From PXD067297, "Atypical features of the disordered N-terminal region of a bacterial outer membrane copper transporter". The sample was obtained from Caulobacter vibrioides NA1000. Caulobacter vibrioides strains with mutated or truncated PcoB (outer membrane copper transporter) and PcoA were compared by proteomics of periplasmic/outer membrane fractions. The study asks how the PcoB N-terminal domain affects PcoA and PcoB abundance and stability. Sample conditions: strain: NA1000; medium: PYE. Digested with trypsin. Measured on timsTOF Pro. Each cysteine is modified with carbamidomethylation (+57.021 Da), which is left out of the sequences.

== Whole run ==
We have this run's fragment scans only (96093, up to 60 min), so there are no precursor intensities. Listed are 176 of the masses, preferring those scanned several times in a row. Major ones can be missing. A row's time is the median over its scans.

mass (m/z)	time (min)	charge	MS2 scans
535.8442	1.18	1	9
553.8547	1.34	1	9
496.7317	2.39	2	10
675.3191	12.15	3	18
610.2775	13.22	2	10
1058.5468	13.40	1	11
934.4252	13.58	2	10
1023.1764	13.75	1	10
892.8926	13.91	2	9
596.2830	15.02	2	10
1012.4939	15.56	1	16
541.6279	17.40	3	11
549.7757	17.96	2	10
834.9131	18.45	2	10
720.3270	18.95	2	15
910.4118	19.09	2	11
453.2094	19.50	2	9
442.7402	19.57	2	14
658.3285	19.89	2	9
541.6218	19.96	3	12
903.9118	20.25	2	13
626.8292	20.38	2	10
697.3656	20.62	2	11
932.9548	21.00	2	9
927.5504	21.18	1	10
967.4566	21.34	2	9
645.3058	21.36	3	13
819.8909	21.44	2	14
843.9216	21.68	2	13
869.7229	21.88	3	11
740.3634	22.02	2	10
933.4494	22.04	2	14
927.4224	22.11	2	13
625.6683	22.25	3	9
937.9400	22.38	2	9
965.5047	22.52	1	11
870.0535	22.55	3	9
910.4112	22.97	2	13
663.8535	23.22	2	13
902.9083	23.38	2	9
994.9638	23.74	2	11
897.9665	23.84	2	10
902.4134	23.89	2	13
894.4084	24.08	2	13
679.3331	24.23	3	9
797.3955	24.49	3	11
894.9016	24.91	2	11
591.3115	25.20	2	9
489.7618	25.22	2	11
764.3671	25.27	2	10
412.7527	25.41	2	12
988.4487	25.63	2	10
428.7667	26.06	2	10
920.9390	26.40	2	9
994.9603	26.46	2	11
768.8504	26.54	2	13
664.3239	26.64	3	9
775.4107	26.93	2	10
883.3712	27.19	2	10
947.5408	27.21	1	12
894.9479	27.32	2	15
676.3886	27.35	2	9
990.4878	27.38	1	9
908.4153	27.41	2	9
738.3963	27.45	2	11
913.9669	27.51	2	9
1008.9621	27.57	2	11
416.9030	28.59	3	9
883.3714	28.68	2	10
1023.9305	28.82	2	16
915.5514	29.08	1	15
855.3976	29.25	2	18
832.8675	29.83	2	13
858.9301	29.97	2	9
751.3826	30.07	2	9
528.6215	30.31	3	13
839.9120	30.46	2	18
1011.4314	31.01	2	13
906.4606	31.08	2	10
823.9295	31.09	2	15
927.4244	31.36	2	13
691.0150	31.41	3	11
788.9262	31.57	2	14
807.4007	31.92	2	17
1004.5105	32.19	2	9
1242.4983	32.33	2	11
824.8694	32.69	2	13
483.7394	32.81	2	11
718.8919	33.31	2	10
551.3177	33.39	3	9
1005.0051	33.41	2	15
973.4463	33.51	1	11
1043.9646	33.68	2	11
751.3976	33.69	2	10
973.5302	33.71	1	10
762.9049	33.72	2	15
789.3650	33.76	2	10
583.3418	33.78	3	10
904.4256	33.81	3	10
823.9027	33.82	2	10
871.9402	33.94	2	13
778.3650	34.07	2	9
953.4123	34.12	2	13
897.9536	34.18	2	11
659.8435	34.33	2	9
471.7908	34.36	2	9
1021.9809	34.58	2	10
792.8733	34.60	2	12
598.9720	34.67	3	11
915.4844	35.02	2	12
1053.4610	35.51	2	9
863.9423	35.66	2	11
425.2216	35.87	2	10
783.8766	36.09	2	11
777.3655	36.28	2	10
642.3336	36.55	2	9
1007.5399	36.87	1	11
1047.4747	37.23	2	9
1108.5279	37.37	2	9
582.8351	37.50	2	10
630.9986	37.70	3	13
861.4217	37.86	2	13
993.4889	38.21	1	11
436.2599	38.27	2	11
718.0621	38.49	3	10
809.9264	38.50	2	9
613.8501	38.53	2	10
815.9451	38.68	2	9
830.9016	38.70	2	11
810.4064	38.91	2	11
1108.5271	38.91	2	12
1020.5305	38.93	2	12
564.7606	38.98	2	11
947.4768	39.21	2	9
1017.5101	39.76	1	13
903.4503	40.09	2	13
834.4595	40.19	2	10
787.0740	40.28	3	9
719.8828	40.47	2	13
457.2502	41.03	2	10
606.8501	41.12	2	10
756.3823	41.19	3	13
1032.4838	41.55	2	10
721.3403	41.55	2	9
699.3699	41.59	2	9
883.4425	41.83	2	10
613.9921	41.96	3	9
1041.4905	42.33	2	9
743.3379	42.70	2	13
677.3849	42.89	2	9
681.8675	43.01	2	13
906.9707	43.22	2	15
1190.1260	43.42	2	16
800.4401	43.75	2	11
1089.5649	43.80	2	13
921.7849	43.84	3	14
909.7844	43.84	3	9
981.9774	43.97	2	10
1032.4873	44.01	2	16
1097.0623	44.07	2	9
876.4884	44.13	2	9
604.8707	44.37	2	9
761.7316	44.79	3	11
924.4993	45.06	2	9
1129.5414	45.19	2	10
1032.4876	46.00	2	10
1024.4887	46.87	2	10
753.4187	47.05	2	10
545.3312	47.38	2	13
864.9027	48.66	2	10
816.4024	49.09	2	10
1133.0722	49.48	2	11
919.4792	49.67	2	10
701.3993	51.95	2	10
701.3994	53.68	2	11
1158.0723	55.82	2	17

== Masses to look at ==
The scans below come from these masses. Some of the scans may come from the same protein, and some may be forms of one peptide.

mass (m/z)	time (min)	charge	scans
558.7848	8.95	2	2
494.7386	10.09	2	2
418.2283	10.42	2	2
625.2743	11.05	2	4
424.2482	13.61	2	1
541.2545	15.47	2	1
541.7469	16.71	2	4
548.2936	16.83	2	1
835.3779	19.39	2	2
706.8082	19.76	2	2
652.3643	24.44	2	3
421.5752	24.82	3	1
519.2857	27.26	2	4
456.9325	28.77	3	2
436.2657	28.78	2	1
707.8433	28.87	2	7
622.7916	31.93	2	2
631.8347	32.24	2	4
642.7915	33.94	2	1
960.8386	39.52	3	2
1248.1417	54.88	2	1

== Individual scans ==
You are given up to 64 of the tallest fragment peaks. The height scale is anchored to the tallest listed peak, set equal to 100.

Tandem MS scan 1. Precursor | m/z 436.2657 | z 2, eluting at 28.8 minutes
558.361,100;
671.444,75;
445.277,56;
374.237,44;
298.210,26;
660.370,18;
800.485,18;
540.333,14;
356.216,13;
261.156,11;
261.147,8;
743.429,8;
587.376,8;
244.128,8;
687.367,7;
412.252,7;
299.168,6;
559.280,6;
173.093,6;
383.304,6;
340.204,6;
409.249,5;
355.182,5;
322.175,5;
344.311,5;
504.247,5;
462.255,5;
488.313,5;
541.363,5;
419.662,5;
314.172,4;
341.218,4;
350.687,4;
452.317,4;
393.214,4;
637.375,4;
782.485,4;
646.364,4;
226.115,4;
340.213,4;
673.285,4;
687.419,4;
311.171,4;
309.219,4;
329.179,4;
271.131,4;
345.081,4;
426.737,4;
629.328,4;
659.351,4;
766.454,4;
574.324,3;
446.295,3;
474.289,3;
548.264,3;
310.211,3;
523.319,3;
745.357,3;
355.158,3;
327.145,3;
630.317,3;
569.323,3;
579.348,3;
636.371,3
Hits:
- AEILALNK (very strong, 99%)
Protein: GTPase Obg/CgtA (cgtA, B8GYI7)
Peak annotations:
558.361,100 y5;
671.444,75 y6;
445.277,56 y4;
374.237,44 y3;
298.210,26 int ILA;
660.370,18 n/a;
800.485,18 y7;
540.333,14 n/a;
356.216,13 int EIL;
261.156,11 y2;
261.147,8 n/a;
743.429,8 n/a;
587.376,8 n/a;
244.128,8 y2-NH3;
687.367,7 n/a;
412.252,7 n/a;
299.168,6 n/a;
559.280,6 n/a;
173.093,6 a2;
383.304,6 n/a;
340.204,6 n/a;
409.249,5 b4-H2O;
355.182,5 n/a;
322.175,5 n/a;
344.311,5 n/a;
504.247,5 n/a;
462.255,5 n/a;
488.313,5 n/a;
541.363,5 n/a;
419.662,5 n/a;
314.172,4 b3;
341.218,4 n/a;
350.687,4 n/a;
452.317,4 n/a;
393.214,4 n/a;
637.375,4 n/a;
782.485,4 y7-H2O;
646.364,4 n/a;
226.115,4 n/a;
340.213,4 n/a;
673.285,4 n/a;
687.419,4 n/a;
311.171,4 n/a;
309.219,4 n/a;
329.179,4 n/a;
271.131,4 n/a;
345.081,4 n/a;
426.737,4 n/a;
629.328,4 n/a;
659.351,4 n/a;
766.454,4 n/a;
574.324,3 n/a;
446.295,3 n/a;
474.289,3 n/a;
548.264,3 n/a;
310.211,3 n/a;
523.319,3 n/a;
745.357,3 n/a;
355.158,3 n/a;
327.145,3 n/a;
630.317,3 n/a;
569.323,3 n/a;
579.348,3 n/a;
636.371,3 n/a

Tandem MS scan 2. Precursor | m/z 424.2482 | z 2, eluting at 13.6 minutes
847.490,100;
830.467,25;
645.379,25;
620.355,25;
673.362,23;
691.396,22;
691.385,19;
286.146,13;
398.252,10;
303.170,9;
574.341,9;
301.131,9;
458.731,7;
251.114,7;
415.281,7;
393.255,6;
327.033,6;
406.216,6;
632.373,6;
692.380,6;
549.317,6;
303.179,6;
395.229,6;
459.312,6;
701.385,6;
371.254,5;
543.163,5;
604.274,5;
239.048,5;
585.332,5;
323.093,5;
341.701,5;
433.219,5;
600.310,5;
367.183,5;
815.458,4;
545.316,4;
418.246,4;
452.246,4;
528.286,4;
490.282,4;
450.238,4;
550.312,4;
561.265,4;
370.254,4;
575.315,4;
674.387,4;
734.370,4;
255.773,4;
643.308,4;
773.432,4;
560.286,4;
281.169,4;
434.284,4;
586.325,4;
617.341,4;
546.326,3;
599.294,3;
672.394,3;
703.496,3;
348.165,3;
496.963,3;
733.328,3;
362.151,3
Hits:
- RAAVFGAR (very strong, 99%)
Protein: Multidrug resistance efflux pump (CCNA_02174, A0A0H3CA08)
Peak annotations:
847.490,100 prec;
830.467,25 n/a;
645.379,25 n/a;
620.355,25 y6;
673.362,23 n/a;
691.396,22 n/a;
691.385,19 y7;
286.146,13 y3-NH3;
398.252,10 b4;
303.170,9 n/a;
574.341,9 n/a;
301.131,9 n/a;
458.731,7 n/a;
251.114,7 n/a;
415.281,7 n/a;
393.255,6 n/a;
327.033,6 n/a;
406.216,6 n/a;
632.373,6 n/a;
692.380,6 n/a;
549.317,6 y5;
303.179,6 y3;
395.229,6 n/a;
459.312,6 n/a;
701.385,6 n/a;
371.254,5 n/a;
543.163,5 n/a;
604.274,5 n/a;
239.048,5 n/a;
585.332,5 n/a;
323.093,5 n/a;
341.701,5 n/a;
433.219,5 y4-NH3;
600.310,5 n/a;
367.183,5 n/a;
815.458,4 n/a;
545.316,4 b5;
418.246,4 n/a;
452.246,4 n/a;
528.286,4 b5-NH3;
490.282,4 n/a;
450.238,4 y4;
550.312,4 n/a;
561.265,4 n/a;
370.254,4 a4;
575.315,4 n/a;
674.387,4 n/a;
734.370,4 n/a;
255.773,4 n/a;
643.308,4 n/a;
773.432,4 n/a;
560.286,4 n/a;
281.169,4 b3-H2O;
434.284,4 n/a;
586.325,4 n/a;
617.341,4 n/a;
546.326,3 n/a;
599.294,3 n/a;
672.394,3 n/a;
703.496,3 n/a;
348.165,3 n/a;
496.963,3 n/a;
733.328,3 n/a;
362.151,3 n/a

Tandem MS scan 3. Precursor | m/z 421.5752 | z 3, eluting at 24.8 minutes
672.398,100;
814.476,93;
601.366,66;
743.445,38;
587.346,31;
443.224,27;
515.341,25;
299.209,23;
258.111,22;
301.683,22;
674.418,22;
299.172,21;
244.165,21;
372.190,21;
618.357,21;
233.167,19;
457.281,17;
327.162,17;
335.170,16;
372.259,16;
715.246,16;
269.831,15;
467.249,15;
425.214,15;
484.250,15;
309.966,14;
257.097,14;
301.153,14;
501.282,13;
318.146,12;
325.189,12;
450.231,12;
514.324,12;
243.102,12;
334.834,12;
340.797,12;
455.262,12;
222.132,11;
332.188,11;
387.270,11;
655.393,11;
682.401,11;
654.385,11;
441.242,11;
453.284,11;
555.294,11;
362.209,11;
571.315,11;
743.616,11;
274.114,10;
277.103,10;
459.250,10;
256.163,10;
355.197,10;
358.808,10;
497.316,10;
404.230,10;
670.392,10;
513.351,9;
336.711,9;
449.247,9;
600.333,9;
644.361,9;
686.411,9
Hits:
- STFLAAASAAKPK (very strong, 99%)
Protein: GTPase Obg/CgtA (cgtA, B8GYI7)
Peak annotations:
672.398,100 y7;
814.476,93 y9;
601.366,66 y6;
743.445,38 y8;
587.346,31 n/a;
443.224,27 n/a;
515.341,25 n/a;
299.209,23 n/a;
258.111,22 n/a;
301.683,22 n/a;
674.418,22 n/a;
299.172,21 n/a;
244.165,21 y2;
372.190,21 n/a;
618.357,21 n/a;
233.167,19 n/a;
457.281,17 n/a;
327.162,17 n/a;
335.170,16 n/a;
372.259,16 y3;
715.246,16 n/a;
269.831,15 n/a;
467.249,15 n/a;
425.214,15 n/a;
484.250,15 n/a;
309.966,14 n/a;
257.097,14 n/a;
301.153,14 int AAAS;
501.282,13 b11-H2O(2+);
318.146,12 b3-H2O;
325.189,12 n/a;
450.231,12 n/a;
514.324,12 n/a;
243.102,12 n/a;
334.834,12 n/a;
340.797,12 n/a;
455.262,12 n/a;
222.132,11 n/a;
332.188,11 n/a;
387.270,11 n/a;
655.393,11 n/a;
682.401,11 n/a;
654.385,11 y7-H2O;
441.242,11 n/a;
453.284,11 n/a;
555.294,11 n/a;
362.209,11 int TFL;
571.315,11 n/a;
743.616,11 n/a;
274.114,10 n/a;
277.103,10 n/a;
459.250,10 n/a;
256.163,10 int LAA;
355.197,10 n/a;
358.808,10 n/a;
497.316,10 y5-NH3;
404.230,10 n/a;
670.392,10 n/a;
513.351,9 n/a;
336.711,9 y7(2+);
449.247,9 b4;
600.333,9 n/a;
644.361,9 n/a;
686.411,9 n/a

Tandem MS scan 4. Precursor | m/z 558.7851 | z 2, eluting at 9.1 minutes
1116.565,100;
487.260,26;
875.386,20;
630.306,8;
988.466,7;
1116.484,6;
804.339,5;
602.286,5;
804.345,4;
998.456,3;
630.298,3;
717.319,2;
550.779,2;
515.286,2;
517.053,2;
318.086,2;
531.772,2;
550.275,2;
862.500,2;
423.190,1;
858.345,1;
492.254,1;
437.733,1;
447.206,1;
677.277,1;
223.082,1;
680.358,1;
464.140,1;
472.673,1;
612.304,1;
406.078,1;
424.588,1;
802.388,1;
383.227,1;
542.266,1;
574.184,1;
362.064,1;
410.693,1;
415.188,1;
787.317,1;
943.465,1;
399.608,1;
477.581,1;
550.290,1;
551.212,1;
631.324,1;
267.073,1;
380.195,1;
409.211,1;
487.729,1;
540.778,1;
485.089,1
Hits:
- KLASDDPSQR (very strong, 99%)
Protein: Multidrug resistance efflux pump (CCNA_02174, A0A0H3CA08)
Peak annotations:
1116.565,100 prec;
487.260,26 y4;
875.386,20 y8;
630.306,8 b6;
988.466,7 y9;
1116.484,6 n/a;
804.339,5 n/a;
602.286,5 y5;
804.345,4 y7;
998.456,3 n/a;
630.298,3 n/a;
717.319,2 y6;
550.779,2 prec-NH3(2+) iso1;
515.286,2 b5;
517.053,2 n/a;
318.086,2 n/a;
531.772,2 n/a;
550.275,2 prec-NH3(2+);
862.500,2 n/a;
423.190,1 n/a;
858.345,1 n/a;
492.254,1 n/a;
437.733,1 n/a;
447.206,1 n/a;
677.277,1 n/a;
223.082,1 n/a;
680.358,1 n/a;
464.140,1 n/a;
472.673,1 n/a;
612.304,1 n/a;
406.078,1 n/a;
424.588,1 n/a;
802.388,1 n/a;
383.227,1 b4-NH3;
542.266,1 n/a;
574.184,1 n/a;
362.064,1 n/a;
410.693,1 n/a;
415.188,1 n/a;
787.317,1 y7-NH3;
943.465,1 n/a;
399.608,1 n/a;
477.581,1 n/a;
550.290,1 n/a;
551.212,1 n/a;
631.324,1 n/a;
267.073,1 n/a;
380.195,1 n/a;
409.211,1 n/a;
487.729,1 n/a;
540.778,1 n/a;
485.089,1 n/a

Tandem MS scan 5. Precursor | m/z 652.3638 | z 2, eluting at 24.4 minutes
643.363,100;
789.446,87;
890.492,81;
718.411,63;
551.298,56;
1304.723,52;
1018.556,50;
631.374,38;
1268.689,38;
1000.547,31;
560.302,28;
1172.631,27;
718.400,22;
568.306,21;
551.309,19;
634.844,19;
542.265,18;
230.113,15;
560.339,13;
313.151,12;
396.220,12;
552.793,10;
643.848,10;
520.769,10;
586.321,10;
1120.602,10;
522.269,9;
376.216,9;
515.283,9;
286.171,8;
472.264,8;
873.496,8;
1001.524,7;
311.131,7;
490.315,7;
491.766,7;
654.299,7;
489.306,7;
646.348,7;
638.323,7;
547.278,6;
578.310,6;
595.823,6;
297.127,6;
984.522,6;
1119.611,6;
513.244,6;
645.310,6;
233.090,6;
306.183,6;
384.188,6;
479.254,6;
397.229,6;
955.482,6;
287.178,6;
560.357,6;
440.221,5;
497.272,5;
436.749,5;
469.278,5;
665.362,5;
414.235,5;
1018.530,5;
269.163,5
Hits:
- LATQTASAALASAK (very strong, 99%)
Protein: Multidrug resistance efflux pump (CCNA_02174, A0A0H3CA08)
Peak annotations:
643.363,100 prec-H2O(2+);
789.446,87 y9;
890.492,81 y10;
718.411,63 y8;
551.298,56 y12-H2O(2+);
1304.723,52 n/a;
1018.556,50 y11;
631.374,38 y7;
1268.689,38 n/a;
1000.547,31 y11-H2O;
560.302,28 y12(2+);
1172.631,27 y13-H2O;
718.400,22 n/a;
568.306,21 b6-H2O;
551.309,19 n/a;
634.844,19 n/a;
542.265,18 n/a;
230.113,15 int TQ;
560.339,13 y6;
313.151,12 n/a;
396.220,12 b4-H2O;
552.793,10 n/a;
643.848,10 prec-NH3(2+);
520.769,10 n/a;
586.321,10 b6;
1120.602,10 n/a;
522.269,9 n/a;
376.216,9 y4;
515.283,9 b5;
286.171,8 b3;
472.264,8 n/a;
873.496,8 n/a;
1001.524,7 y11-NH3;
311.131,7 n/a;
490.315,7 n/a;
491.766,7 n/a;
654.299,7 n/a;
489.306,7 y5;
646.348,7 n/a;
638.323,7 n/a;
547.278,6 n/a;
578.310,6 n/a;
595.823,6 y13(2+);
297.127,6 n/a;
984.522,6 n/a;
1119.611,6 y12;
513.244,6 n/a;
645.310,6 n/a;
233.090,6 n/a;
306.183,6 n/a;
384.188,6 n/a;
479.254,6 n/a;
397.229,6 n/a;
955.482,6 n/a;
287.178,6 n/a;
560.357,6 n/a;
440.221,5 n/a;
497.272,5 b5-H2O;
436.749,5 y10-H2O(2+);
469.278,5 n/a;
665.362,5 n/a;
414.235,5 b4;
1018.530,5 n/a;
269.163,5 n/a

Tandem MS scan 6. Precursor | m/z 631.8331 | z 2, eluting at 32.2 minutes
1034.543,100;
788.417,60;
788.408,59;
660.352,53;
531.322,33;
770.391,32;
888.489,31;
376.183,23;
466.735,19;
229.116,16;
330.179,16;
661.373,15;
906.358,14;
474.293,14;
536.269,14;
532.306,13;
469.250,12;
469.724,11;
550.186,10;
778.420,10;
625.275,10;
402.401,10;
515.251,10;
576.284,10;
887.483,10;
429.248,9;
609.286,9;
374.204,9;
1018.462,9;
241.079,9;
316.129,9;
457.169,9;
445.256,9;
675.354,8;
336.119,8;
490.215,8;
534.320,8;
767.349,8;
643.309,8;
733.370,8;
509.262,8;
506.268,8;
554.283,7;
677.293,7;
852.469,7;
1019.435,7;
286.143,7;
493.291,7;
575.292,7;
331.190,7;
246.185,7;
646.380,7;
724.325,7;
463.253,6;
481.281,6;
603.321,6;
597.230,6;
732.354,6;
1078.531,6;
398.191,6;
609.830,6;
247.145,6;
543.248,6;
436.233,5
Hits:
- EVFVQEGDIVK (very strong, 99%)
Protein: Multidrug resistance efflux pump (CCNA_02174, A0A0H3CA08)
Peak annotations:
1034.543,100 y9;
788.417,60 y7;
788.408,59 n/a;
660.352,53 y6;
531.322,33 y5;
770.391,32 y7-H2O;
888.489,31 n/a;
376.183,23 b3;
466.735,19 n/a;
229.116,16 b2;
330.179,16 n/a;
661.373,15 n/a;
906.358,14 n/a;
474.293,14 y4;
536.269,14 n/a;
532.306,13 n/a;
469.250,12 n/a;
469.724,11 n/a;
550.186,10 n/a;
778.420,10 n/a;
625.275,10 n/a;
402.401,10 n/a;
515.251,10 n/a;
576.284,10 n/a;
887.483,10 y8;
429.248,9 n/a;
609.286,9 n/a;
374.204,9 n/a;
1018.462,9 n/a;
241.079,9 n/a;
316.129,9 n/a;
457.169,9 n/a;
445.256,9 n/a;
675.354,8 n/a;
336.119,8 n/a;
490.215,8 n/a;
534.320,8 n/a;
767.349,8 n/a;
643.309,8 n/a;
733.370,8 n/a;
509.262,8 y9-NH3(2+);
506.268,8 n/a;
554.283,7 n/a;
677.293,7 n/a;
852.469,7 n/a;
1019.435,7 n/a;
286.143,7 n/a;
493.291,7 n/a;
575.292,7 n/a;
331.190,7 n/a;
246.185,7 y2;
646.380,7 n/a;
724.325,7 n/a;
463.253,6 n/a;
481.281,6 n/a;
603.321,6 b5;
597.230,6 n/a;
732.354,6 b6;
1078.531,6 n/a;
398.191,6 n/a;
609.830,6 n/a;
247.145,6 int VF;
543.248,6 n/a;
436.233,5 n/a

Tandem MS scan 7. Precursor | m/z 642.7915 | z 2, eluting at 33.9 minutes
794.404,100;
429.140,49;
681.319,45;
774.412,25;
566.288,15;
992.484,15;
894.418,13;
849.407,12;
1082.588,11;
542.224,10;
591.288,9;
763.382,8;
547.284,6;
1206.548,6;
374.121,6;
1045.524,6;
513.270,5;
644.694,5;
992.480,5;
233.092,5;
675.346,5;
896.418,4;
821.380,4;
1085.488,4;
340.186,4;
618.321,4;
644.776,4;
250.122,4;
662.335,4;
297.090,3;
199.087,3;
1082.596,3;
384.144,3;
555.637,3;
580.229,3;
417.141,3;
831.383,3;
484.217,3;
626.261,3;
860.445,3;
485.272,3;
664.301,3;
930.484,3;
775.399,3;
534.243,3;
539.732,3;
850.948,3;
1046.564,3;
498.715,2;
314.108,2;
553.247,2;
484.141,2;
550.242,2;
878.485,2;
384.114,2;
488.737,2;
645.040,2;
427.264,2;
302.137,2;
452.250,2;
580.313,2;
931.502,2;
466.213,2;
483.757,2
Hits: unidentified

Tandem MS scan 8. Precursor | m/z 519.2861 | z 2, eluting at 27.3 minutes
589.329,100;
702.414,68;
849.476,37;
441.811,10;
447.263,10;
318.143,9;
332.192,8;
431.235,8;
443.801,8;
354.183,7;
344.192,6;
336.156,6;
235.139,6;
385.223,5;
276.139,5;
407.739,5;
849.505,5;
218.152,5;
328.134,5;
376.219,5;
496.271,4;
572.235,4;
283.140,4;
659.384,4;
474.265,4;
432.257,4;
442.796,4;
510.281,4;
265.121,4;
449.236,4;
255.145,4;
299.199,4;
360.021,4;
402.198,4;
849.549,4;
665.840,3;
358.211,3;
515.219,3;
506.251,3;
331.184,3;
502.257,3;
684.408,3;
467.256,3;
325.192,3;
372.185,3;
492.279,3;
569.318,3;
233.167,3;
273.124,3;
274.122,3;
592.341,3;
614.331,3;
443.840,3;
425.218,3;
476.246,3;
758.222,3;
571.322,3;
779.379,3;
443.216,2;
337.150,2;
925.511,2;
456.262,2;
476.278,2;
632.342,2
Against scan 3, the neutral mass is about 225.15 Da lighter. Shared peaks include that scan's b4. Shifted by that mass: that scan's y6 to 376.219 (y4 here), y7 to 447.263 (y5 here), y9 to 589.329 (y7 here).
Hits:
- STFLAAASAAK (very strong, 99%)
Protein: GTPase Obg/CgtA (cgtA, B8GYI7)
Peak annotations:
589.329,100 y7;
702.414,68 y8;
849.476,37 y9;
441.811,10 n/a;
447.263,10 y5;
318.143,9 b3-H2O;
332.192,8 n/a;
431.235,8 b4-H2O;
443.801,8 n/a;
354.183,7 n/a;
344.192,6 n/a;
336.156,6 b3;
235.139,6 n/a;
385.223,5 n/a;
276.139,5 n/a;
407.739,5 n/a;
849.505,5 n/a;
218.152,5 y2;
328.134,5 n/a;
376.219,5 y4;
496.271,4 n/a;
572.235,4 n/a;
283.140,4 n/a;
659.384,4 n/a;
474.265,4 n/a;
432.257,4 n/a;
442.796,4 n/a;
510.281,4 prec-H2O(2+);
265.121,4 n/a;
449.236,4 b4;
255.145,4 n/a;
299.199,4 n/a;
360.021,4 n/a;
402.198,4 n/a;
849.549,4 n/a;
665.840,3 n/a;
358.211,3 y4-H2O;
515.219,3 n/a;
506.251,3 n/a;
331.184,3 n/a;
502.257,3 b5-H2O;
684.408,3 y8-H2O;
467.256,3 y10-NH3(2+);
325.192,3 n/a;
372.185,3 n/a;
492.279,3 n/a;
569.318,3 n/a;
233.167,3 n/a;
273.124,3 n/a;
274.122,3 n/a;
592.341,3 n/a;
614.331,3 n/a;
443.840,3 n/a;
425.218,3 n/a;
476.246,3 n/a;
758.222,3 n/a;
571.322,3 y7-H2O;
779.379,3 n/a;
443.216,2 n/a;
337.150,2 n/a;
925.511,2 n/a;
456.262,2 n/a;
476.278,2 n/a;
632.342,2 n/a

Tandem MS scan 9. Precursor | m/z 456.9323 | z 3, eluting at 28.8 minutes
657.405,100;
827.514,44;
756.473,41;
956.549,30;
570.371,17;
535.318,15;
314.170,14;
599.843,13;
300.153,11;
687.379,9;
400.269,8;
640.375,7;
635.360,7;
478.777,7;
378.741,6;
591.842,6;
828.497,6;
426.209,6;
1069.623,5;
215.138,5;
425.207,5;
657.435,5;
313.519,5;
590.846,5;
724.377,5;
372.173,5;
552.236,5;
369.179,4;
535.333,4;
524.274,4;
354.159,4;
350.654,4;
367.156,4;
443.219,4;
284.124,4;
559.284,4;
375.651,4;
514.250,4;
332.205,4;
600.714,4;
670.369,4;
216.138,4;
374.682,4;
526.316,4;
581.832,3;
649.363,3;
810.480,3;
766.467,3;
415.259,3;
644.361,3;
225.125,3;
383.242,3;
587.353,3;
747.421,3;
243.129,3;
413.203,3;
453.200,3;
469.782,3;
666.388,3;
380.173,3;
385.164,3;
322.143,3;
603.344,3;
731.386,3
Hits:
- VAELEAVSGIKPR (very strong, 99%)
Protein: GTPase Obg/CgtA (cgtA, B8GYI7)
Peak annotations:
657.405,100 y6;
827.514,44 y8;
756.473,41 y7;
956.549,30 y9;
570.371,17 y5;
535.318,15 y10(2+);
314.170,14 int AEL;
599.843,13 y11(2+);
300.153,11 b3;
687.379,9 n/a;
400.269,8 y3;
640.375,7 y6-NH3;
635.360,7 y12(2+);
478.777,7 y9(2+);
378.741,6 y7(2+);
591.842,6 n/a;
828.497,6 n/a;
426.209,6 n/a;
1069.623,5 y10;
215.138,5 n/a;
425.207,5 n/a;
657.435,5 n/a;
313.519,5 n/a;
590.846,5 y11-H2O(2+);
724.377,5 n/a;
372.173,5 int ELE;
552.236,5 n/a;
369.179,4 n/a;
535.333,4 n/a;
524.274,4 b5-H2O;
354.159,4 n/a;
350.654,4 n/a;
367.156,4 n/a;
443.219,4 n/a;
284.124,4 n/a;
559.284,4 n/a;
375.651,4 n/a;
514.250,4 n/a;
332.205,4 n/a;
600.714,4 n/a;
670.369,4 n/a;
216.138,4 n/a;
374.682,4 n/a;
526.316,4 y10-H2O(2+);
581.832,3 n/a;
649.363,3 n/a;
810.480,3 y8-NH3;
766.467,3 n/a;
415.259,3 n/a;
644.361,3 n/a;
225.125,3 n/a;
383.242,3 y3-NH3;
587.353,3 n/a;
747.421,3 n/a;
243.129,3 n/a;
413.203,3 n/a;
453.200,3 n/a;
469.782,3 y9-H2O(2+);
666.388,3 n/a;
380.173,3 n/a;
385.164,3 n/a;
322.143,3 n/a;
603.344,3 n/a;
731.386,3 n/a

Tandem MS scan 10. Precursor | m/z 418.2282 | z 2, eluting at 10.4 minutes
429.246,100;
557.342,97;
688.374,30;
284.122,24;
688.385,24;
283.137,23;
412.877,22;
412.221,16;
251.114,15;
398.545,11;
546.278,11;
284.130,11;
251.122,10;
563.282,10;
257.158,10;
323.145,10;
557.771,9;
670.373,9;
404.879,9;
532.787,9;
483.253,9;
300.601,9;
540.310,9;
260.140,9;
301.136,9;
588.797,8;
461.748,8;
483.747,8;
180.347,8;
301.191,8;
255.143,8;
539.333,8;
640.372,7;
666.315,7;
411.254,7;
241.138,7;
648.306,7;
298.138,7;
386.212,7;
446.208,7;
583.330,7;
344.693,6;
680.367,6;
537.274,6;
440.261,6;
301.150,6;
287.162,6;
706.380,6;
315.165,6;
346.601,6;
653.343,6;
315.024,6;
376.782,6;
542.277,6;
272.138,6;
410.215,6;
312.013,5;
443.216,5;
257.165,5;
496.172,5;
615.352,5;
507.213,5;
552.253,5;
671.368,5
Hits:
- FMKPGQK (strong, 95%)
Protein: Multidrug resistance efflux pump (CCNA_02174, A0A0H3CA08)
Peak annotations:
429.246,100 y4;
557.342,97 y5;
688.374,30 n/a;
284.122,24 n/a;
688.385,24 y6;
283.137,23 n/a;
412.877,22 n/a;
412.221,16 y4-NH3;
251.114,15 n/a;
398.545,11 n/a;
546.278,11 n/a;
284.130,11 n/a;
251.122,10 a2;
563.282,10 n/a;
257.158,10 n/a;
323.145,10 n/a;
557.771,9 n/a;
670.373,9 n/a;
404.879,9 n/a;
532.787,9 n/a;
483.253,9 n/a;
300.601,9 n/a;
540.310,9 y5-NH3;
260.140,9 n/a;
301.136,9 n/a;
588.797,8 n/a;
461.748,8 n/a;
483.747,8 n/a;
180.347,8 n/a;
301.191,8 n/a;
255.143,8 n/a;
539.333,8 n/a;
640.372,7 n/a;
666.315,7 n/a;
411.254,7 n/a;
241.138,7 n/a;
648.306,7 n/a;
298.138,7 n/a;
386.212,7 n/a;
446.208,7 n/a;
583.330,7 n/a;
344.693,6 y6(2+);
680.367,6 n/a;
537.274,6 n/a;
440.261,6 n/a;
301.150,6 n/a;
287.162,6 n/a;
706.380,6 n/a;
315.165,6 y3-NH3;
346.601,6 n/a;
653.343,6 n/a;
315.024,6 n/a;
376.782,6 n/a;
542.277,6 n/a;
272.138,6 b5-H2O(2+);
410.215,6 n/a;
312.013,5 n/a;
443.216,5 n/a;
257.165,5 n/a;
496.172,5 n/a;
615.352,5 n/a;
507.213,5 n/a;
552.253,5 n/a;
671.368,5 n/a

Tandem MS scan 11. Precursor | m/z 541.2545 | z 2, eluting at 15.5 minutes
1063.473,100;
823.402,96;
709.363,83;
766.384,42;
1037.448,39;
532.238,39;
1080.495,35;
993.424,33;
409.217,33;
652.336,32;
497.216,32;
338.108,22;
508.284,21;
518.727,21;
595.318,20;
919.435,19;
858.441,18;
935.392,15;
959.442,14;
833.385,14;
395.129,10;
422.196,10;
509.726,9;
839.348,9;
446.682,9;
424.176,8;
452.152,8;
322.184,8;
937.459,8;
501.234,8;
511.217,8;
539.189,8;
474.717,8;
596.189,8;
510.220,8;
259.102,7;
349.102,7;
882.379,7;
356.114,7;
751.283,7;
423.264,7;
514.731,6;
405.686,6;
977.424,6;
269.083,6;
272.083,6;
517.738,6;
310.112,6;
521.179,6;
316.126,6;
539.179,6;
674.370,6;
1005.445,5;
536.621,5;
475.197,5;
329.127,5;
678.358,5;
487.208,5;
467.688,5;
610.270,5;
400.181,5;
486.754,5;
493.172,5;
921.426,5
Hits:
- SGNGGGGSVSFR (very strong, 99%)
Protein: GTPase Obg/CgtA (cgtA, B8GYI7)
Peak annotations:
1063.473,100 n/a;
823.402,96 y9;
709.363,83 y7;
766.384,42 y8;
1037.448,39 n/a;
532.238,39 n/a;
1080.495,35 n/a;
993.424,33 n/a;
409.217,33 y3;
652.336,32 y6;
497.216,32 n/a;
338.108,22 n/a;
508.284,21 y4;
518.727,21 n/a;
595.318,20 y5;
919.435,19 y10-H2O;
858.441,18 n/a;
935.392,15 n/a;
959.442,14 n/a;
833.385,14 n/a;
395.129,10 n/a;
422.196,10 n/a;
509.726,9 n/a;
839.348,9 n/a;
446.682,9 n/a;
424.176,8 n/a;
452.152,8 n/a;
322.184,8 y2;
937.459,8 n/a;
501.234,8 n/a;
511.217,8 n/a;
539.189,8 n/a;
474.717,8 n/a;
596.189,8 n/a;
510.220,8 n/a;
259.102,7 b3;
349.102,7 n/a;
882.379,7 n/a;
356.114,7 b5-NH3;
751.283,7 n/a;
423.264,7 n/a;
514.731,6 n/a;
405.686,6 n/a;
977.424,6 y11-NH3;
269.083,6 n/a;
272.083,6 n/a;
517.738,6 n/a;
310.112,6 n/a;
521.179,6 n/a;
316.126,6 b4;
539.179,6 n/a;
674.370,6 n/a;
1005.445,5 n/a;
536.621,5 n/a;
475.197,5 n/a;
329.127,5 n/a;
678.358,5 n/a;
487.208,5 n/a;
467.688,5 n/a;
610.270,5 n/a;
400.181,5 n/a;
486.754,5 n/a;
493.172,5 n/a;
921.426,5 n/a

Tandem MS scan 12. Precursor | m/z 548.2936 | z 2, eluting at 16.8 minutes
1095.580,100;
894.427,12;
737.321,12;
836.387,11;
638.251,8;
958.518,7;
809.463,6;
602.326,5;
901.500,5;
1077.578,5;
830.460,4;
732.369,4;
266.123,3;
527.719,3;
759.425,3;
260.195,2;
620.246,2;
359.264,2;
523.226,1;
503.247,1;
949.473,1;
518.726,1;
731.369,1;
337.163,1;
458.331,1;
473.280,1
Hits:
- HGAAGEDVVLK (very strong, 99%)
Protein: GTPase Obg/CgtA (cgtA, B8GYI7)
Peak annotations:
1095.580,100 prec;
894.427,12 n/a;
737.321,12 b8;
836.387,11 b9;
638.251,8 b7;
958.518,7 y10;
809.463,6 n/a;
602.326,5 n/a;
901.500,5 y9;
1077.578,5 n/a;
830.460,4 y8;
732.369,4 n/a;
266.123,3 b3;
527.719,3 n/a;
759.425,3 y7;
260.195,2 y2;
620.246,2 b7-H2O;
359.264,2 y3;
523.226,1 b6;
503.247,1 n/a;
949.473,1 b10;
518.726,1 n/a;
731.369,1 n/a;
337.163,1 b4;
458.331,1 y4;
473.280,1 n/a
Apparently also in the isolation window: AQYEEIANR, charge 2, m/z 547.27; its peaks: 473.280 is y4 | 602.326 is y5 | 731.369 is y6 | 894.427 is y7

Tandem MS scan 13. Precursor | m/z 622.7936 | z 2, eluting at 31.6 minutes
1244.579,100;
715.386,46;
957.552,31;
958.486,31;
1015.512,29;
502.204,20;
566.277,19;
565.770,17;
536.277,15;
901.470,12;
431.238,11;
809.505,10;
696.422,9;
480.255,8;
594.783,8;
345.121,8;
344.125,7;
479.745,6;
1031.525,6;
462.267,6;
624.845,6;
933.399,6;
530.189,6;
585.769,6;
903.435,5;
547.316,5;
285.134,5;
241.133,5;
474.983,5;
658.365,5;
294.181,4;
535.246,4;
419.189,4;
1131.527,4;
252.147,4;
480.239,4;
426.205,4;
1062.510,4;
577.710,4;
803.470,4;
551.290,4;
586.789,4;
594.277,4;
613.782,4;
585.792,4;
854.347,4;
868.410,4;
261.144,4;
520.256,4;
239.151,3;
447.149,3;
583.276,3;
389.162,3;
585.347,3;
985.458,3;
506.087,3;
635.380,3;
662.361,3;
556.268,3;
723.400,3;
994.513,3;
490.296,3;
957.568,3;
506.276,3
Hits:
- GGN(deam)GGWGNLHFK (very strong, 99%)
Protein: GTPase Obg/CgtA (cgtA, B8GYI7)
Peak annotations:
1244.579,100 prec;
715.386,46 y6;
957.552,31 n/a;
958.486,31 y8;
1015.512,29 y9;
502.204,20 a6;
566.277,19 y10(2+) iso1;
565.770,17 y10(2+);
536.277,15 n/a;
901.470,12 y7;
431.238,11 y3;
809.505,10 n/a;
696.422,9 n/a;
480.255,8 n/a;
594.783,8 n/a;
345.121,8 n/a;
344.125,7 b5;
479.745,6 y8(2+);
1031.525,6 n/a;
462.267,6 n/a;
624.845,6 n/a;
933.399,6 b10-H2O;
530.189,6 b6;
585.769,6 y11-NH3(2+);
903.435,5 n/a;
547.316,5 n/a;
285.134,5 n/a;
241.133,5 n/a;
474.983,5 n/a;
658.365,5 y5;
294.181,4 y2;
535.246,4 n/a;
419.189,4 n/a;
1131.527,4 n/a;
252.147,4 n/a;
480.239,4 n/a;
426.205,4 n/a;
1062.510,4 n/a;
577.710,4 n/a;
803.470,4 n/a;
551.290,4 n/a;
586.789,4 n/a;
594.277,4 y11(2+);
613.782,4 prec-H2O(2+);
585.792,4 n/a;
854.347,4 n/a;
868.410,4 n/a;
261.144,4 n/a;
520.256,4 n/a;
239.151,3 n/a;
447.149,3 n/a;
583.276,3 n/a;
389.162,3 n/a;
585.347,3 n/a;
985.458,3 n/a;
506.087,3 n/a;
635.380,3 n/a;
662.361,3 n/a;
556.268,3 n/a;
723.400,3 n/a;
994.513,3 n/a;
490.296,3 n/a;
957.568,3 n/a;
506.276,3 n/a

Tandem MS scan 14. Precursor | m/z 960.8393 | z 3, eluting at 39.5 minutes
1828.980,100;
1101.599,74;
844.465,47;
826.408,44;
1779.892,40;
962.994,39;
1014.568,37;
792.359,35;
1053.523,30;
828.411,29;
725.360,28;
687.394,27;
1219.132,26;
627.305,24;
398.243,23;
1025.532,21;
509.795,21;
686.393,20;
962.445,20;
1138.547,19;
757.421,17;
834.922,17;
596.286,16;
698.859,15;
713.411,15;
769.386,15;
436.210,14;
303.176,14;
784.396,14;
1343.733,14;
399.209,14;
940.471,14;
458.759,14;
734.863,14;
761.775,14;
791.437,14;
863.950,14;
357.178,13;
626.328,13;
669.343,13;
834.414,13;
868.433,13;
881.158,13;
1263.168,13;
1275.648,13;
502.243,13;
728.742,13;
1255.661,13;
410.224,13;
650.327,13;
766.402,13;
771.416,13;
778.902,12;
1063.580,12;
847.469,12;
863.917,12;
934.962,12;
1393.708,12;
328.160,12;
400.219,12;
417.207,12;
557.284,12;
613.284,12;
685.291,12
Hits:
- DQIAQAQANIGTQQAQISVASAQLAQAR (strong, 90%)
Protein: Multidrug resistance efflux pump (CCNA_02174, A0A0H3CA08)
Peak annotations:
1828.980,100 n/a;
1101.599,74 y11;
844.465,47 y8;
826.408,44 b8;
1779.892,40 b17;
962.994,39 n/a;
1014.568,37 y10;
792.359,35 n/a;
1053.523,30 b10;
828.411,29 n/a;
725.360,28 n/a;
687.394,27 n/a;
1219.132,26 n/a;
627.305,24 b6;
398.243,23 n/a;
1025.532,21 a10;
509.795,21 n/a;
686.393,20 y6;
962.445,20 n/a;
1138.547,19 n/a;
757.421,17 y7;
834.922,17 n/a;
596.286,16 n/a;
698.859,15 n/a;
713.411,15 n/a;
769.386,15 n/a;
436.210,14 n/a;
303.176,14 n/a;
784.396,14 n/a;
1343.733,14 n/a;
399.209,14 n/a;
940.471,14 n/a;
458.759,14 n/a;
734.863,14 n/a;
761.775,14 n/a;
791.437,14 n/a;
863.950,14 n/a;
357.178,13 b3;
626.328,13 n/a;
669.343,13 n/a;
834.414,13 n/a;
868.433,13 n/a;
881.158,13 n/a;
1263.168,13 n/a;
1275.648,13 n/a;
502.243,13 n/a;
728.742,13 n/a;
1255.661,13 n/a;
410.224,13 n/a;
650.327,13 n/a;
766.402,13 n/a;
771.416,13 y15(2+);
778.902,12 n/a;
1063.580,12 y21(2+);
847.469,12 n/a;
863.917,12 n/a;
934.962,12 n/a;
1393.708,12 n/a;
328.160,12 int QAQ;
400.219,12 int IGTQ;
417.207,12 n/a;
557.284,12 n/a;
613.284,12 n/a;
685.291,12 n/a

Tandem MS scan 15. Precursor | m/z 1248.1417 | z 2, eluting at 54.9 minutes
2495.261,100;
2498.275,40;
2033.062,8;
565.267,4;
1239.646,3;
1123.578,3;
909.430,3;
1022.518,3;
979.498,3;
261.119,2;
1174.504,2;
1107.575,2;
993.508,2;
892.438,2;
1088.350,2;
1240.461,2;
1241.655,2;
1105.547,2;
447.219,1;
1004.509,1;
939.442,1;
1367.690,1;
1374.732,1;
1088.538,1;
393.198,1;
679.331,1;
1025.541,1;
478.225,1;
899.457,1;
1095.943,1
Hits:
- IADYPFTTLTPNLGVVDLSSSER (strong, 90%)
Protein: GTPase Obg/CgtA (cgtA, B8GYI7)
Peak annotations:
2495.261,100 prec;
2498.275,40 n/a;
2033.062,8 y19;
565.267,4 y5;
1239.646,3 n/a;
1123.578,3 b10;
909.430,3 b8;
1022.518,3 b9;
979.498,3 n/a;
261.119,2 n/a;
1174.504,2 n/a;
1107.575,2 n/a;
993.508,2 n/a;
892.438,2 y8;
1088.350,2 n/a;
1240.461,2 n/a;
1241.655,2 n/a;
1105.547,2 b10-H2O;
447.219,1 n/a;
1004.509,1 b9-H2O;
939.442,1 n/a;
1367.690,1 n/a;
1374.732,1 n/a;
1088.538,1 n/a;
393.198,1 n/a;
679.331,1 n/a;
1025.541,1 n/a;
478.225,1 y4;
899.457,1 n/a;
1095.943,1 n/a

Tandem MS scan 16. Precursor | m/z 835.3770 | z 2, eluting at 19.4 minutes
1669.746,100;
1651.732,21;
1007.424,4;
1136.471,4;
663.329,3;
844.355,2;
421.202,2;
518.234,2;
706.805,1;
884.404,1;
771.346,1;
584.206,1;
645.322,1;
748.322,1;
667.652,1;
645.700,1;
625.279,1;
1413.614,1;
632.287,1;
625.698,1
Hits:
- EKYIEYGGPDGGDGGR (strong, 90%)
Protein: GTPase Obg/CgtA (cgtA, B8GYI7)
Peak annotations:
1669.746,100 prec;
1651.732,21 n/a;
1007.424,4 y11;
1136.471,4 y12;
663.329,3 b5;
844.355,2 y10;
421.202,2 b3;
518.234,2 y6;
706.805,1 y14(2+);
884.404,1 n/a;
771.346,1 n/a;
584.206,1 n/a;
645.322,1 b5-H2O;
748.322,1 b15(2+);
667.652,1 n/a;
645.700,1 n/a;
625.279,1 y13(2+);
1413.614,1 n/a;
632.287,1 n/a;
625.698,1 n/a

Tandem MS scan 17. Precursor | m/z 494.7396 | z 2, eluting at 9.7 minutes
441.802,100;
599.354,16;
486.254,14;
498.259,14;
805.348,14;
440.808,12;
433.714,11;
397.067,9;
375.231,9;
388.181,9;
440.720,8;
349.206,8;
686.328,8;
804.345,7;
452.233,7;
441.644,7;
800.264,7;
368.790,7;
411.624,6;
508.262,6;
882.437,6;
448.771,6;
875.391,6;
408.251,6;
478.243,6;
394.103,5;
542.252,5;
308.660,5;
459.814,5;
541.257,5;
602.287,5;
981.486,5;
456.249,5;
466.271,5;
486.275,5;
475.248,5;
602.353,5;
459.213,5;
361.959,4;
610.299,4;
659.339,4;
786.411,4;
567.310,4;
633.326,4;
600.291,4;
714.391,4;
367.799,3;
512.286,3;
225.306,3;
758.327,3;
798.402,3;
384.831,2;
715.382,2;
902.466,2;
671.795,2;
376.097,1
Against scan 4, the neutral mass is about 128.09 Da lighter. Shared peaks include that scan's y5, y7 and y8.
Hits:
- LASDDPSQR (strong, 90%)
Protein: Multidrug resistance efflux pump (CCNA_02174, A0A0H3CA08)
Peak annotations:
441.802,100 n/a;
599.354,16 n/a;
486.254,14 n/a;
498.259,14 n/a;
805.348,14 n/a;
440.808,12 n/a;
433.714,11 n/a;
397.067,9 n/a;
375.231,9 n/a;
388.181,9 n/a;
440.720,8 n/a;
349.206,8 n/a;
686.328,8 n/a;
804.345,7 y7;
452.233,7 n/a;
441.644,7 n/a;
800.264,7 n/a;
368.790,7 n/a;
411.624,6 n/a;
508.262,6 n/a;
882.437,6 n/a;
448.771,6 n/a;
875.391,6 y8;
408.251,6 n/a;
478.243,6 n/a;
394.103,5 n/a;
542.252,5 n/a;
308.660,5 n/a;
459.814,5 n/a;
541.257,5 n/a;
602.287,5 y5;
981.486,5 n/a;
456.249,5 n/a;
466.271,5 n/a;
486.275,5 n/a;
475.248,5 n/a;
602.353,5 n/a;
459.213,5 n/a;
361.959,4 n/a;
610.299,4 n/a;
659.339,4 n/a;
786.411,4 n/a;
567.310,4 n/a;
633.326,4 n/a;
600.291,4 n/a;
714.391,4 n/a;
367.799,3 n/a;
512.286,3 n/a;
225.306,3 n/a;
758.327,3 n/a;
798.402,3 n/a;
384.831,2 n/a;
715.382,2 n/a;
902.466,2 n/a;
671.795,2 n/a;
376.097,1 n/a

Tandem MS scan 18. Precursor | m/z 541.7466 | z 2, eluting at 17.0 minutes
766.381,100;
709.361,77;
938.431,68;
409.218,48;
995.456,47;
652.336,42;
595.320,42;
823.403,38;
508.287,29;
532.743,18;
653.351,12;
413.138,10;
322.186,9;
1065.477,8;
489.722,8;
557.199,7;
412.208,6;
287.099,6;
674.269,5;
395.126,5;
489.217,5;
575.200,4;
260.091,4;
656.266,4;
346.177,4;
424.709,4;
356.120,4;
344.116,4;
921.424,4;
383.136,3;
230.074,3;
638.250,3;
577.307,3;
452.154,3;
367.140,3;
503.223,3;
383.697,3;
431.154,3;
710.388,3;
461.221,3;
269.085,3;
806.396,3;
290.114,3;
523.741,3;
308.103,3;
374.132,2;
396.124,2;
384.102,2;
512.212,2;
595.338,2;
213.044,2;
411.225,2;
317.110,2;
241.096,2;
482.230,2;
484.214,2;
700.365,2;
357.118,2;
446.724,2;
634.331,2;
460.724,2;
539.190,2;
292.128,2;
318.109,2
Against scan 11, this peptide measures about 0.98 Da heavier. The peaks in common include that scan's y2, y3, y4, y5, y6, y7, y8 and y9. Shifted by that mass: that scan's b3 to 260.091, b4 to 317.110.
Hits:
- SGN(deam)GGGGSVSFR (very strong, 99%)
Protein: GTPase Obg/CgtA (cgtA, B8GYI7)
Peak annotations:
766.381,100 y8;
709.361,77 y7;
938.431,68 y10;
409.218,48 y3;
995.456,47 y11;
652.336,42 y6;
595.320,42 y5;
823.403,38 y9;
508.287,29 y4;
532.743,18 prec-H2O(2+);
653.351,12 n/a;
413.138,10 b6-H2O;
322.186,9 y2;
1065.477,8 n/a;
489.722,8 y11-NH3(2+);
557.199,7 b8-H2O;
412.208,6 y9(2+);
287.099,6 int GN(deam)GG;
674.269,5 b9;
395.126,5 n/a;
489.217,5 y11-H2O(2+);
575.200,4 b8;
260.091,4 b3;
656.266,4 b9-H2O;
346.177,4 y7-H2O(2+);
424.709,4 n/a;
356.120,4 b5-H2O;
344.116,4 n/a;
921.424,4 y10-NH3;
383.136,3 n/a;
230.074,3 n/a;
638.250,3 n/a;
577.307,3 y5-H2O;
452.154,3 n/a;
367.140,3 n/a;
503.223,3 n/a;
383.697,3 y8(2+);
431.154,3 b6;
710.388,3 n/a;
461.221,3 n/a;
269.085,3 n/a;
806.396,3 n/a;
290.114,3 n/a;
523.741,3 n/a;
308.103,3 n/a;
374.132,2 b5;
396.124,2 n/a;
384.102,2 n/a;
512.212,2 n/a;
595.338,2 n/a;
213.044,2 n/a;
411.225,2 n/a;
317.110,2 b4;
241.096,2 n/a;
482.230,2 n/a;
484.214,2 n/a;
700.365,2 n/a;
357.118,2 n/a;
446.724,2 n/a;
634.331,2 y6-H2O;
460.724,2 n/a;
539.190,2 n/a;
292.128,2 n/a;
318.109,2 n/a

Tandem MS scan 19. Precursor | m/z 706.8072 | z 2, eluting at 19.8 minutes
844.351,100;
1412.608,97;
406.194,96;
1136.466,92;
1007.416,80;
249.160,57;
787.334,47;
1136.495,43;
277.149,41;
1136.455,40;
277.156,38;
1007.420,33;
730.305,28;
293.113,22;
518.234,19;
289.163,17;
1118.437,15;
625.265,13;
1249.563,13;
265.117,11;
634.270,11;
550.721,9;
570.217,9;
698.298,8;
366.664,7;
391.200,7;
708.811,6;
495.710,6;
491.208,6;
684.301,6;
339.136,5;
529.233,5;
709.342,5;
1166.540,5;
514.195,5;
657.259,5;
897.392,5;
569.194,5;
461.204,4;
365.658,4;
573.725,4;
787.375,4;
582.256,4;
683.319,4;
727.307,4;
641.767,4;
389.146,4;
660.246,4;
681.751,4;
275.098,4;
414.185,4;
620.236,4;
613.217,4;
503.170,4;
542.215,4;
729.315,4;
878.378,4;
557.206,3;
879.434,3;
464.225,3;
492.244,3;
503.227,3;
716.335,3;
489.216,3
Relative to scan 16, the neutral mass is about 257.14 Da lighter. The peaks in common include that scan's y6, y10, y11, y12 and y13(2+). Moved by the same mass: that scan's b5 to 406.194 (b3 here).
Hits:
- YIEYGGPDGGDGGR (very strong, 99%)
Protein: GTPase Obg/CgtA (cgtA, B8GYI7)
Peak annotations:
844.351,100 y10;
1412.608,97 prec;
406.194,96 b3;
1136.466,92 n/a;
1007.416,80 y11;
249.160,57 a2;
787.334,47 y9;
1136.495,43 n/a;
277.149,41 n/a;
1136.455,40 y12;
277.156,38 b2;
1007.420,33 n/a;
730.305,28 y8;
293.113,22 int EY;
518.234,19 y6;
289.163,17 y3;
1118.437,15 y12-H2O;
625.265,13 y13(2+);
1249.563,13 y13;
265.117,11 int EY-CO;
634.270,11 n/a;
550.721,9 n/a;
570.217,9 n/a;
698.298,8 prec-NH3(2+);
366.664,7 n/a;
391.200,7 n/a;
708.811,6 n/a;
495.710,6 n/a;
491.208,6 n/a;
684.301,6 n/a;
339.136,5 n/a;
529.233,5 n/a;
709.342,5 n/a;
1166.540,5 n/a;
514.195,5 n/a;
657.259,5 n/a;
897.392,5 n/a;
569.194,5 n/a;
461.204,4 y5;
365.658,4 y8(2+);
573.725,4 n/a;
787.375,4 n/a;
582.256,4 n/a;
683.319,4 n/a;
727.307,4 n/a;
641.767,4 n/a;
389.146,4 n/a;
660.246,4 n/a;
681.751,4 n/a;
275.098,4 n/a;
414.185,4 n/a;
620.236,4 n/a;
613.217,4 n/a;
503.170,4 n/a;
542.215,4 n/a;
729.315,4 n/a;
878.378,4 n/a;
557.206,3 n/a;
879.434,3 n/a;
464.225,3 n/a;
492.244,3 n/a;
503.227,3 n/a;
716.335,3 n/a;
489.216,3 n/a

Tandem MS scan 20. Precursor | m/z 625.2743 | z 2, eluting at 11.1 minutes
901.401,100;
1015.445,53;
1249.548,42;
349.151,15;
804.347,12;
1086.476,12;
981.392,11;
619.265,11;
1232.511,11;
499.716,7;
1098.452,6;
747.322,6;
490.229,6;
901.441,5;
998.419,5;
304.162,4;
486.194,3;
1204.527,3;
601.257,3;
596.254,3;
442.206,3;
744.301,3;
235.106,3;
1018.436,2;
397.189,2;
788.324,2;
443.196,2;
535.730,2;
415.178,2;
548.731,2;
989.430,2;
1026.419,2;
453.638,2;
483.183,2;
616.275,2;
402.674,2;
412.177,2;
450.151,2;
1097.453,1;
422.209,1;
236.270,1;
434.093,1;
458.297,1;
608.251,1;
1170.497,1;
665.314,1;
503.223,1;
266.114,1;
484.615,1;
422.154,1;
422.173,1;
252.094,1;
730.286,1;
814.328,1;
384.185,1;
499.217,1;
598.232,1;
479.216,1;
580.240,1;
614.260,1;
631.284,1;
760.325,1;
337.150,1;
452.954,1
Hits:
- YANPGQEGEER (very strong, 99%)
Protein: GTPase Obg/CgtA (cgtA, B8GYI7)
Peak annotations:
901.401,100 y8;
1015.445,53 y9;
1249.548,42 prec;
349.151,15 b3;
804.347,12 y7;
1086.476,12 y10;
981.392,11 n/a;
619.265,11 y5;
1232.511,11 n/a;
499.716,7 y9-NH3(2+);
1098.452,6 n/a;
747.322,6 y6;
490.229,6 y4;
901.441,5 n/a;
998.419,5 y9-NH3;
304.162,4 y2;
486.194,3 b5-NH3;
1204.527,3 n/a;
601.257,3 y5-H2O;
596.254,3 n/a;
442.206,3 y8-H2O(2+);
744.301,3 n/a;
235.106,3 b2;
1018.436,2 n/a;
397.189,2 n/a;
788.324,2 n/a;
443.196,2 n/a;
535.730,2 n/a;
415.178,2 n/a;
548.731,2 n/a;
989.430,2 n/a;
1026.419,2 n/a;
453.638,2 n/a;
483.183,2 n/a;
616.275,2 prec-H2O(2+);
402.674,2 y7(2+);
412.177,2 n/a;
450.151,2 n/a;
1097.453,1 n/a;
422.209,1 n/a;
236.270,1 n/a;
434.093,1 n/a;
458.297,1 n/a;
608.251,1 n/a;
1170.497,1 n/a;
665.314,1 n/a;
503.223,1 b5;
266.114,1 n/a;
484.615,1 n/a;
422.154,1 n/a;
422.173,1 n/a;
252.094,1 n/a;
730.286,1 y6-NH3;
814.328,1 n/a;
384.185,1 n/a;
499.217,1 y9-H2O(2+);
598.232,1 n/a;
479.216,1 n/a;
580.240,1 n/a;
614.260,1 b6-NH3;
631.284,1 b6;
760.325,1 b7;
337.150,1 n/a;
452.954,1 n/a

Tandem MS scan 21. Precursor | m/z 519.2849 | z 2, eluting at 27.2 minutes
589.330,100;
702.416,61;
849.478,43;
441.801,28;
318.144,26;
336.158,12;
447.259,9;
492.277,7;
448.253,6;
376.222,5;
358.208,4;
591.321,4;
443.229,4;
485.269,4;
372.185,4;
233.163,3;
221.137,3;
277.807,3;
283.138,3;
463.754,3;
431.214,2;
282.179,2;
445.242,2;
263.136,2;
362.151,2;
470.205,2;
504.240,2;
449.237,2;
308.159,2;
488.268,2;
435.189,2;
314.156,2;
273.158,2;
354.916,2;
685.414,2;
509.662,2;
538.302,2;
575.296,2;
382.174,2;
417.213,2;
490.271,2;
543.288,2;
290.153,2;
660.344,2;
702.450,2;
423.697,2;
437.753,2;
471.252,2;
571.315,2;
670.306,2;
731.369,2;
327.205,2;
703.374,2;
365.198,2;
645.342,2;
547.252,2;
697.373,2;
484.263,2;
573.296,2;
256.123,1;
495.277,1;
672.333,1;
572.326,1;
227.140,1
The same precursor as scan 8 and at about the same time. Shared peaks include scan 8's b3, b4, y4, y5, y7, y8 and y9.
Hits:
- STFLAAASAAK (very strong, 99%)
Protein: GTPase Obg/CgtA (cgtA, B8GYI7)
Peak annotations:
589.330,100 y7;
702.416,61 y8;
849.478,43 y9;
441.801,28 n/a;
318.144,26 b3-H2O;
336.158,12 b3;
447.259,9 y5;
492.277,7 n/a;
448.253,6 n/a;
376.222,5 y4;
358.208,4 y4-H2O;
591.321,4 b6;
443.229,4 n/a;
485.269,4 n/a;
372.185,4 n/a;
233.163,3 n/a;
221.137,3 n/a;
277.807,3 n/a;
283.138,3 n/a;
463.754,3 n/a;
431.214,2 n/a;
282.179,2 n/a;
445.242,2 n/a;
263.136,2 n/a;
362.151,2 n/a;
470.205,2 n/a;
504.240,2 n/a;
449.237,2 b4;
308.159,2 a3;
488.268,2 n/a;
435.189,2 n/a;
314.156,2 n/a;
273.158,2 n/a;
354.916,2 n/a;
685.414,2 n/a;
509.662,2 n/a;
538.302,2 n/a;
575.296,2 n/a;
382.174,2 n/a;
417.213,2 n/a;
490.271,2 n/a;
543.288,2 n/a;
290.153,2 n/a;
660.344,2 n/a;
702.450,2 n/a;
423.697,2 n/a;
437.753,2 n/a;
471.252,2 n/a;
571.315,2 y7-H2O;
670.306,2 n/a;
731.369,2 b8-H2O;
327.205,2 int LAAA;
703.374,2 n/a;
365.198,2 n/a;
645.342,2 n/a;
547.252,2 n/a;
697.373,2 n/a;
484.263,2 n/a;
573.296,2 b6-H2O;
256.123,1 n/a;
495.277,1 n/a;
672.333,1 n/a;
572.326,1 n/a;
227.140,1 n/a

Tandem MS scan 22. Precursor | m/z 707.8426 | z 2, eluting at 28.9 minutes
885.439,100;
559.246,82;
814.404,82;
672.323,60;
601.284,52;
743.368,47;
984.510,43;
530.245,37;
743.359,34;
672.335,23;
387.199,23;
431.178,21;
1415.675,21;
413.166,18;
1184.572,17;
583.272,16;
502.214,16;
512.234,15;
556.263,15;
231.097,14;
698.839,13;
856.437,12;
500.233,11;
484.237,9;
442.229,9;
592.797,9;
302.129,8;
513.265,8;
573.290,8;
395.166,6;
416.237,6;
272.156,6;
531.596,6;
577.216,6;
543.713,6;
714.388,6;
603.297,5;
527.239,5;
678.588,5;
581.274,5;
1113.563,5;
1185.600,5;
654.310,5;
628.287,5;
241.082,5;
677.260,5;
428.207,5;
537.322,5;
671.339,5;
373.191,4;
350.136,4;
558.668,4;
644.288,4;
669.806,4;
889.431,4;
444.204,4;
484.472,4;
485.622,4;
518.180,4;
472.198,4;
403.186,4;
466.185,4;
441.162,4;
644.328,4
Hits:
- TEAEVAAALGDPDR (very strong, 99%)
Protein: Conserved hypothetical membrane protein (CCNA_03520, A0A0H3CCG6)
Peak annotations:
885.439,100 y9;
559.246,82 y5;
814.404,82 y8;
672.323,60 b7;
601.284,52 b6;
743.368,47 y7;
984.510,43 y10;
530.245,37 b5;
743.359,34 b8;
672.335,23 y6;
387.199,23 y3;
431.178,21 b4;
1415.675,21 n/a;
413.166,18 b4-H2O;
1184.572,17 y12;
583.272,16 b6-H2O;
502.214,16 n/a;
512.234,15 b5-H2O;
556.263,15 n/a;
231.097,14 b2;
698.839,13 prec-H2O(2+);
856.437,12 b9;
500.233,11 n/a;
484.237,9 y10-NH3(2+);
442.229,9 n/a;
592.797,9 y12(2+);
302.129,8 b3;
513.265,8 n/a;
573.290,8 a6;
395.166,6 n/a;
416.237,6 n/a;
272.156,6 n/a;
531.596,6 n/a;
577.216,6 n/a;
543.713,6 n/a;
714.388,6 n/a;
603.297,5 n/a;
527.239,5 n/a;
678.588,5 n/a;
581.274,5 n/a;
1113.563,5 y11;
1185.600,5 n/a;
654.310,5 b7-H2O;
628.287,5 n/a;
241.082,5 n/a;
677.260,5 n/a;
428.207,5 n/a;
537.322,5 n/a;
671.339,5 n/a;
373.191,4 n/a;
350.136,4 n/a;
558.668,4 n/a;
644.288,4 n/a;
669.806,4 n/a;
889.431,4 n/a;
444.204,4 n/a;
484.472,4 n/a;
485.622,4 n/a;
518.180,4 n/a;
472.198,4 n/a;
403.186,4 n/a;
466.185,4 n/a;
441.162,4 n/a;
644.328,4 a7

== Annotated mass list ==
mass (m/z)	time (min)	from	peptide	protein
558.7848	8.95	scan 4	KLASDDPSQR	Multidrug resistance efflux pump (A0A0H3CA08)
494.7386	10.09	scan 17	LASDDPSQR	Multidrug resistance efflux pump (A0A0H3CA08)
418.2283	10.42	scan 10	FMKPGQK	Multidrug resistance efflux pump (A0A0H3CA08)
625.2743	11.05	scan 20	YANPGQEGEER	cgtA
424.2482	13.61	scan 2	RAAVFGAR	Multidrug resistance efflux pump (A0A0H3CA08)
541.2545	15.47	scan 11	SGNGGGGSVSFR	cgtA
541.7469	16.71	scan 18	SGN(deam)GGGGSVSFR	cgtA
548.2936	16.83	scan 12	HGAAGEDVVLK	cgtA
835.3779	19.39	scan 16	EKYIEYGGPDGGDGGR	cgtA
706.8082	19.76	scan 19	YIEYGGPDGGDGGR	cgtA
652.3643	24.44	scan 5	LATQTASAALASAK	Multidrug resistance efflux pump (A0A0H3CA08)
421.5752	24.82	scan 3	STFLAAASAAKPK	cgtA
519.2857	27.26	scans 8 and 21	STFLAAASAAK	cgtA
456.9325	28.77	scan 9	VAELEAVSGIKPR	cgtA
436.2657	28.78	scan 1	AEILALNK	cgtA
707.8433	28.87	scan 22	TEAEVAAALGDPDR	Conserved hypothetical membrane protein (A0A0H3CCG6)
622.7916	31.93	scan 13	GGN(deam)GGWGNLHFK	cgtA
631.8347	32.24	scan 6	EVFVQEGDIVK	Multidrug resistance efflux pump (A0A0H3CA08)
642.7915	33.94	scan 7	not assigned	-
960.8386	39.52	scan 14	DQIAQAQANIGTQQAQISVASAQLAQAR	Multidrug resistance efflux pump (A0A0H3CA08)
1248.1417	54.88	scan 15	IADYPFTTLTPNLGVVDLSSSER	cgtA

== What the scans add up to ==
- Scans 1, 3, 8, 9, 11, 12, 13, 15, 16, 18, 19, 20 and 21: 11 peptides of GTPase Obg/CgtA (cgtA, B8GYI7). These scans cover residues 13-24, 26-41, 79-89, 120-131, 140-150, 173-208, 274-281 and 294-306 of its 354 residues.
- Scans 2, 4, 5, 6, 10, 14 and 17: 7 peptides of Multidrug resistance efflux pump (CCNA_02174, A0A0H3CA08). These scans cover residues 77-87, 102-115, 154-181, 264-281 and 308-314 of its 334 residues.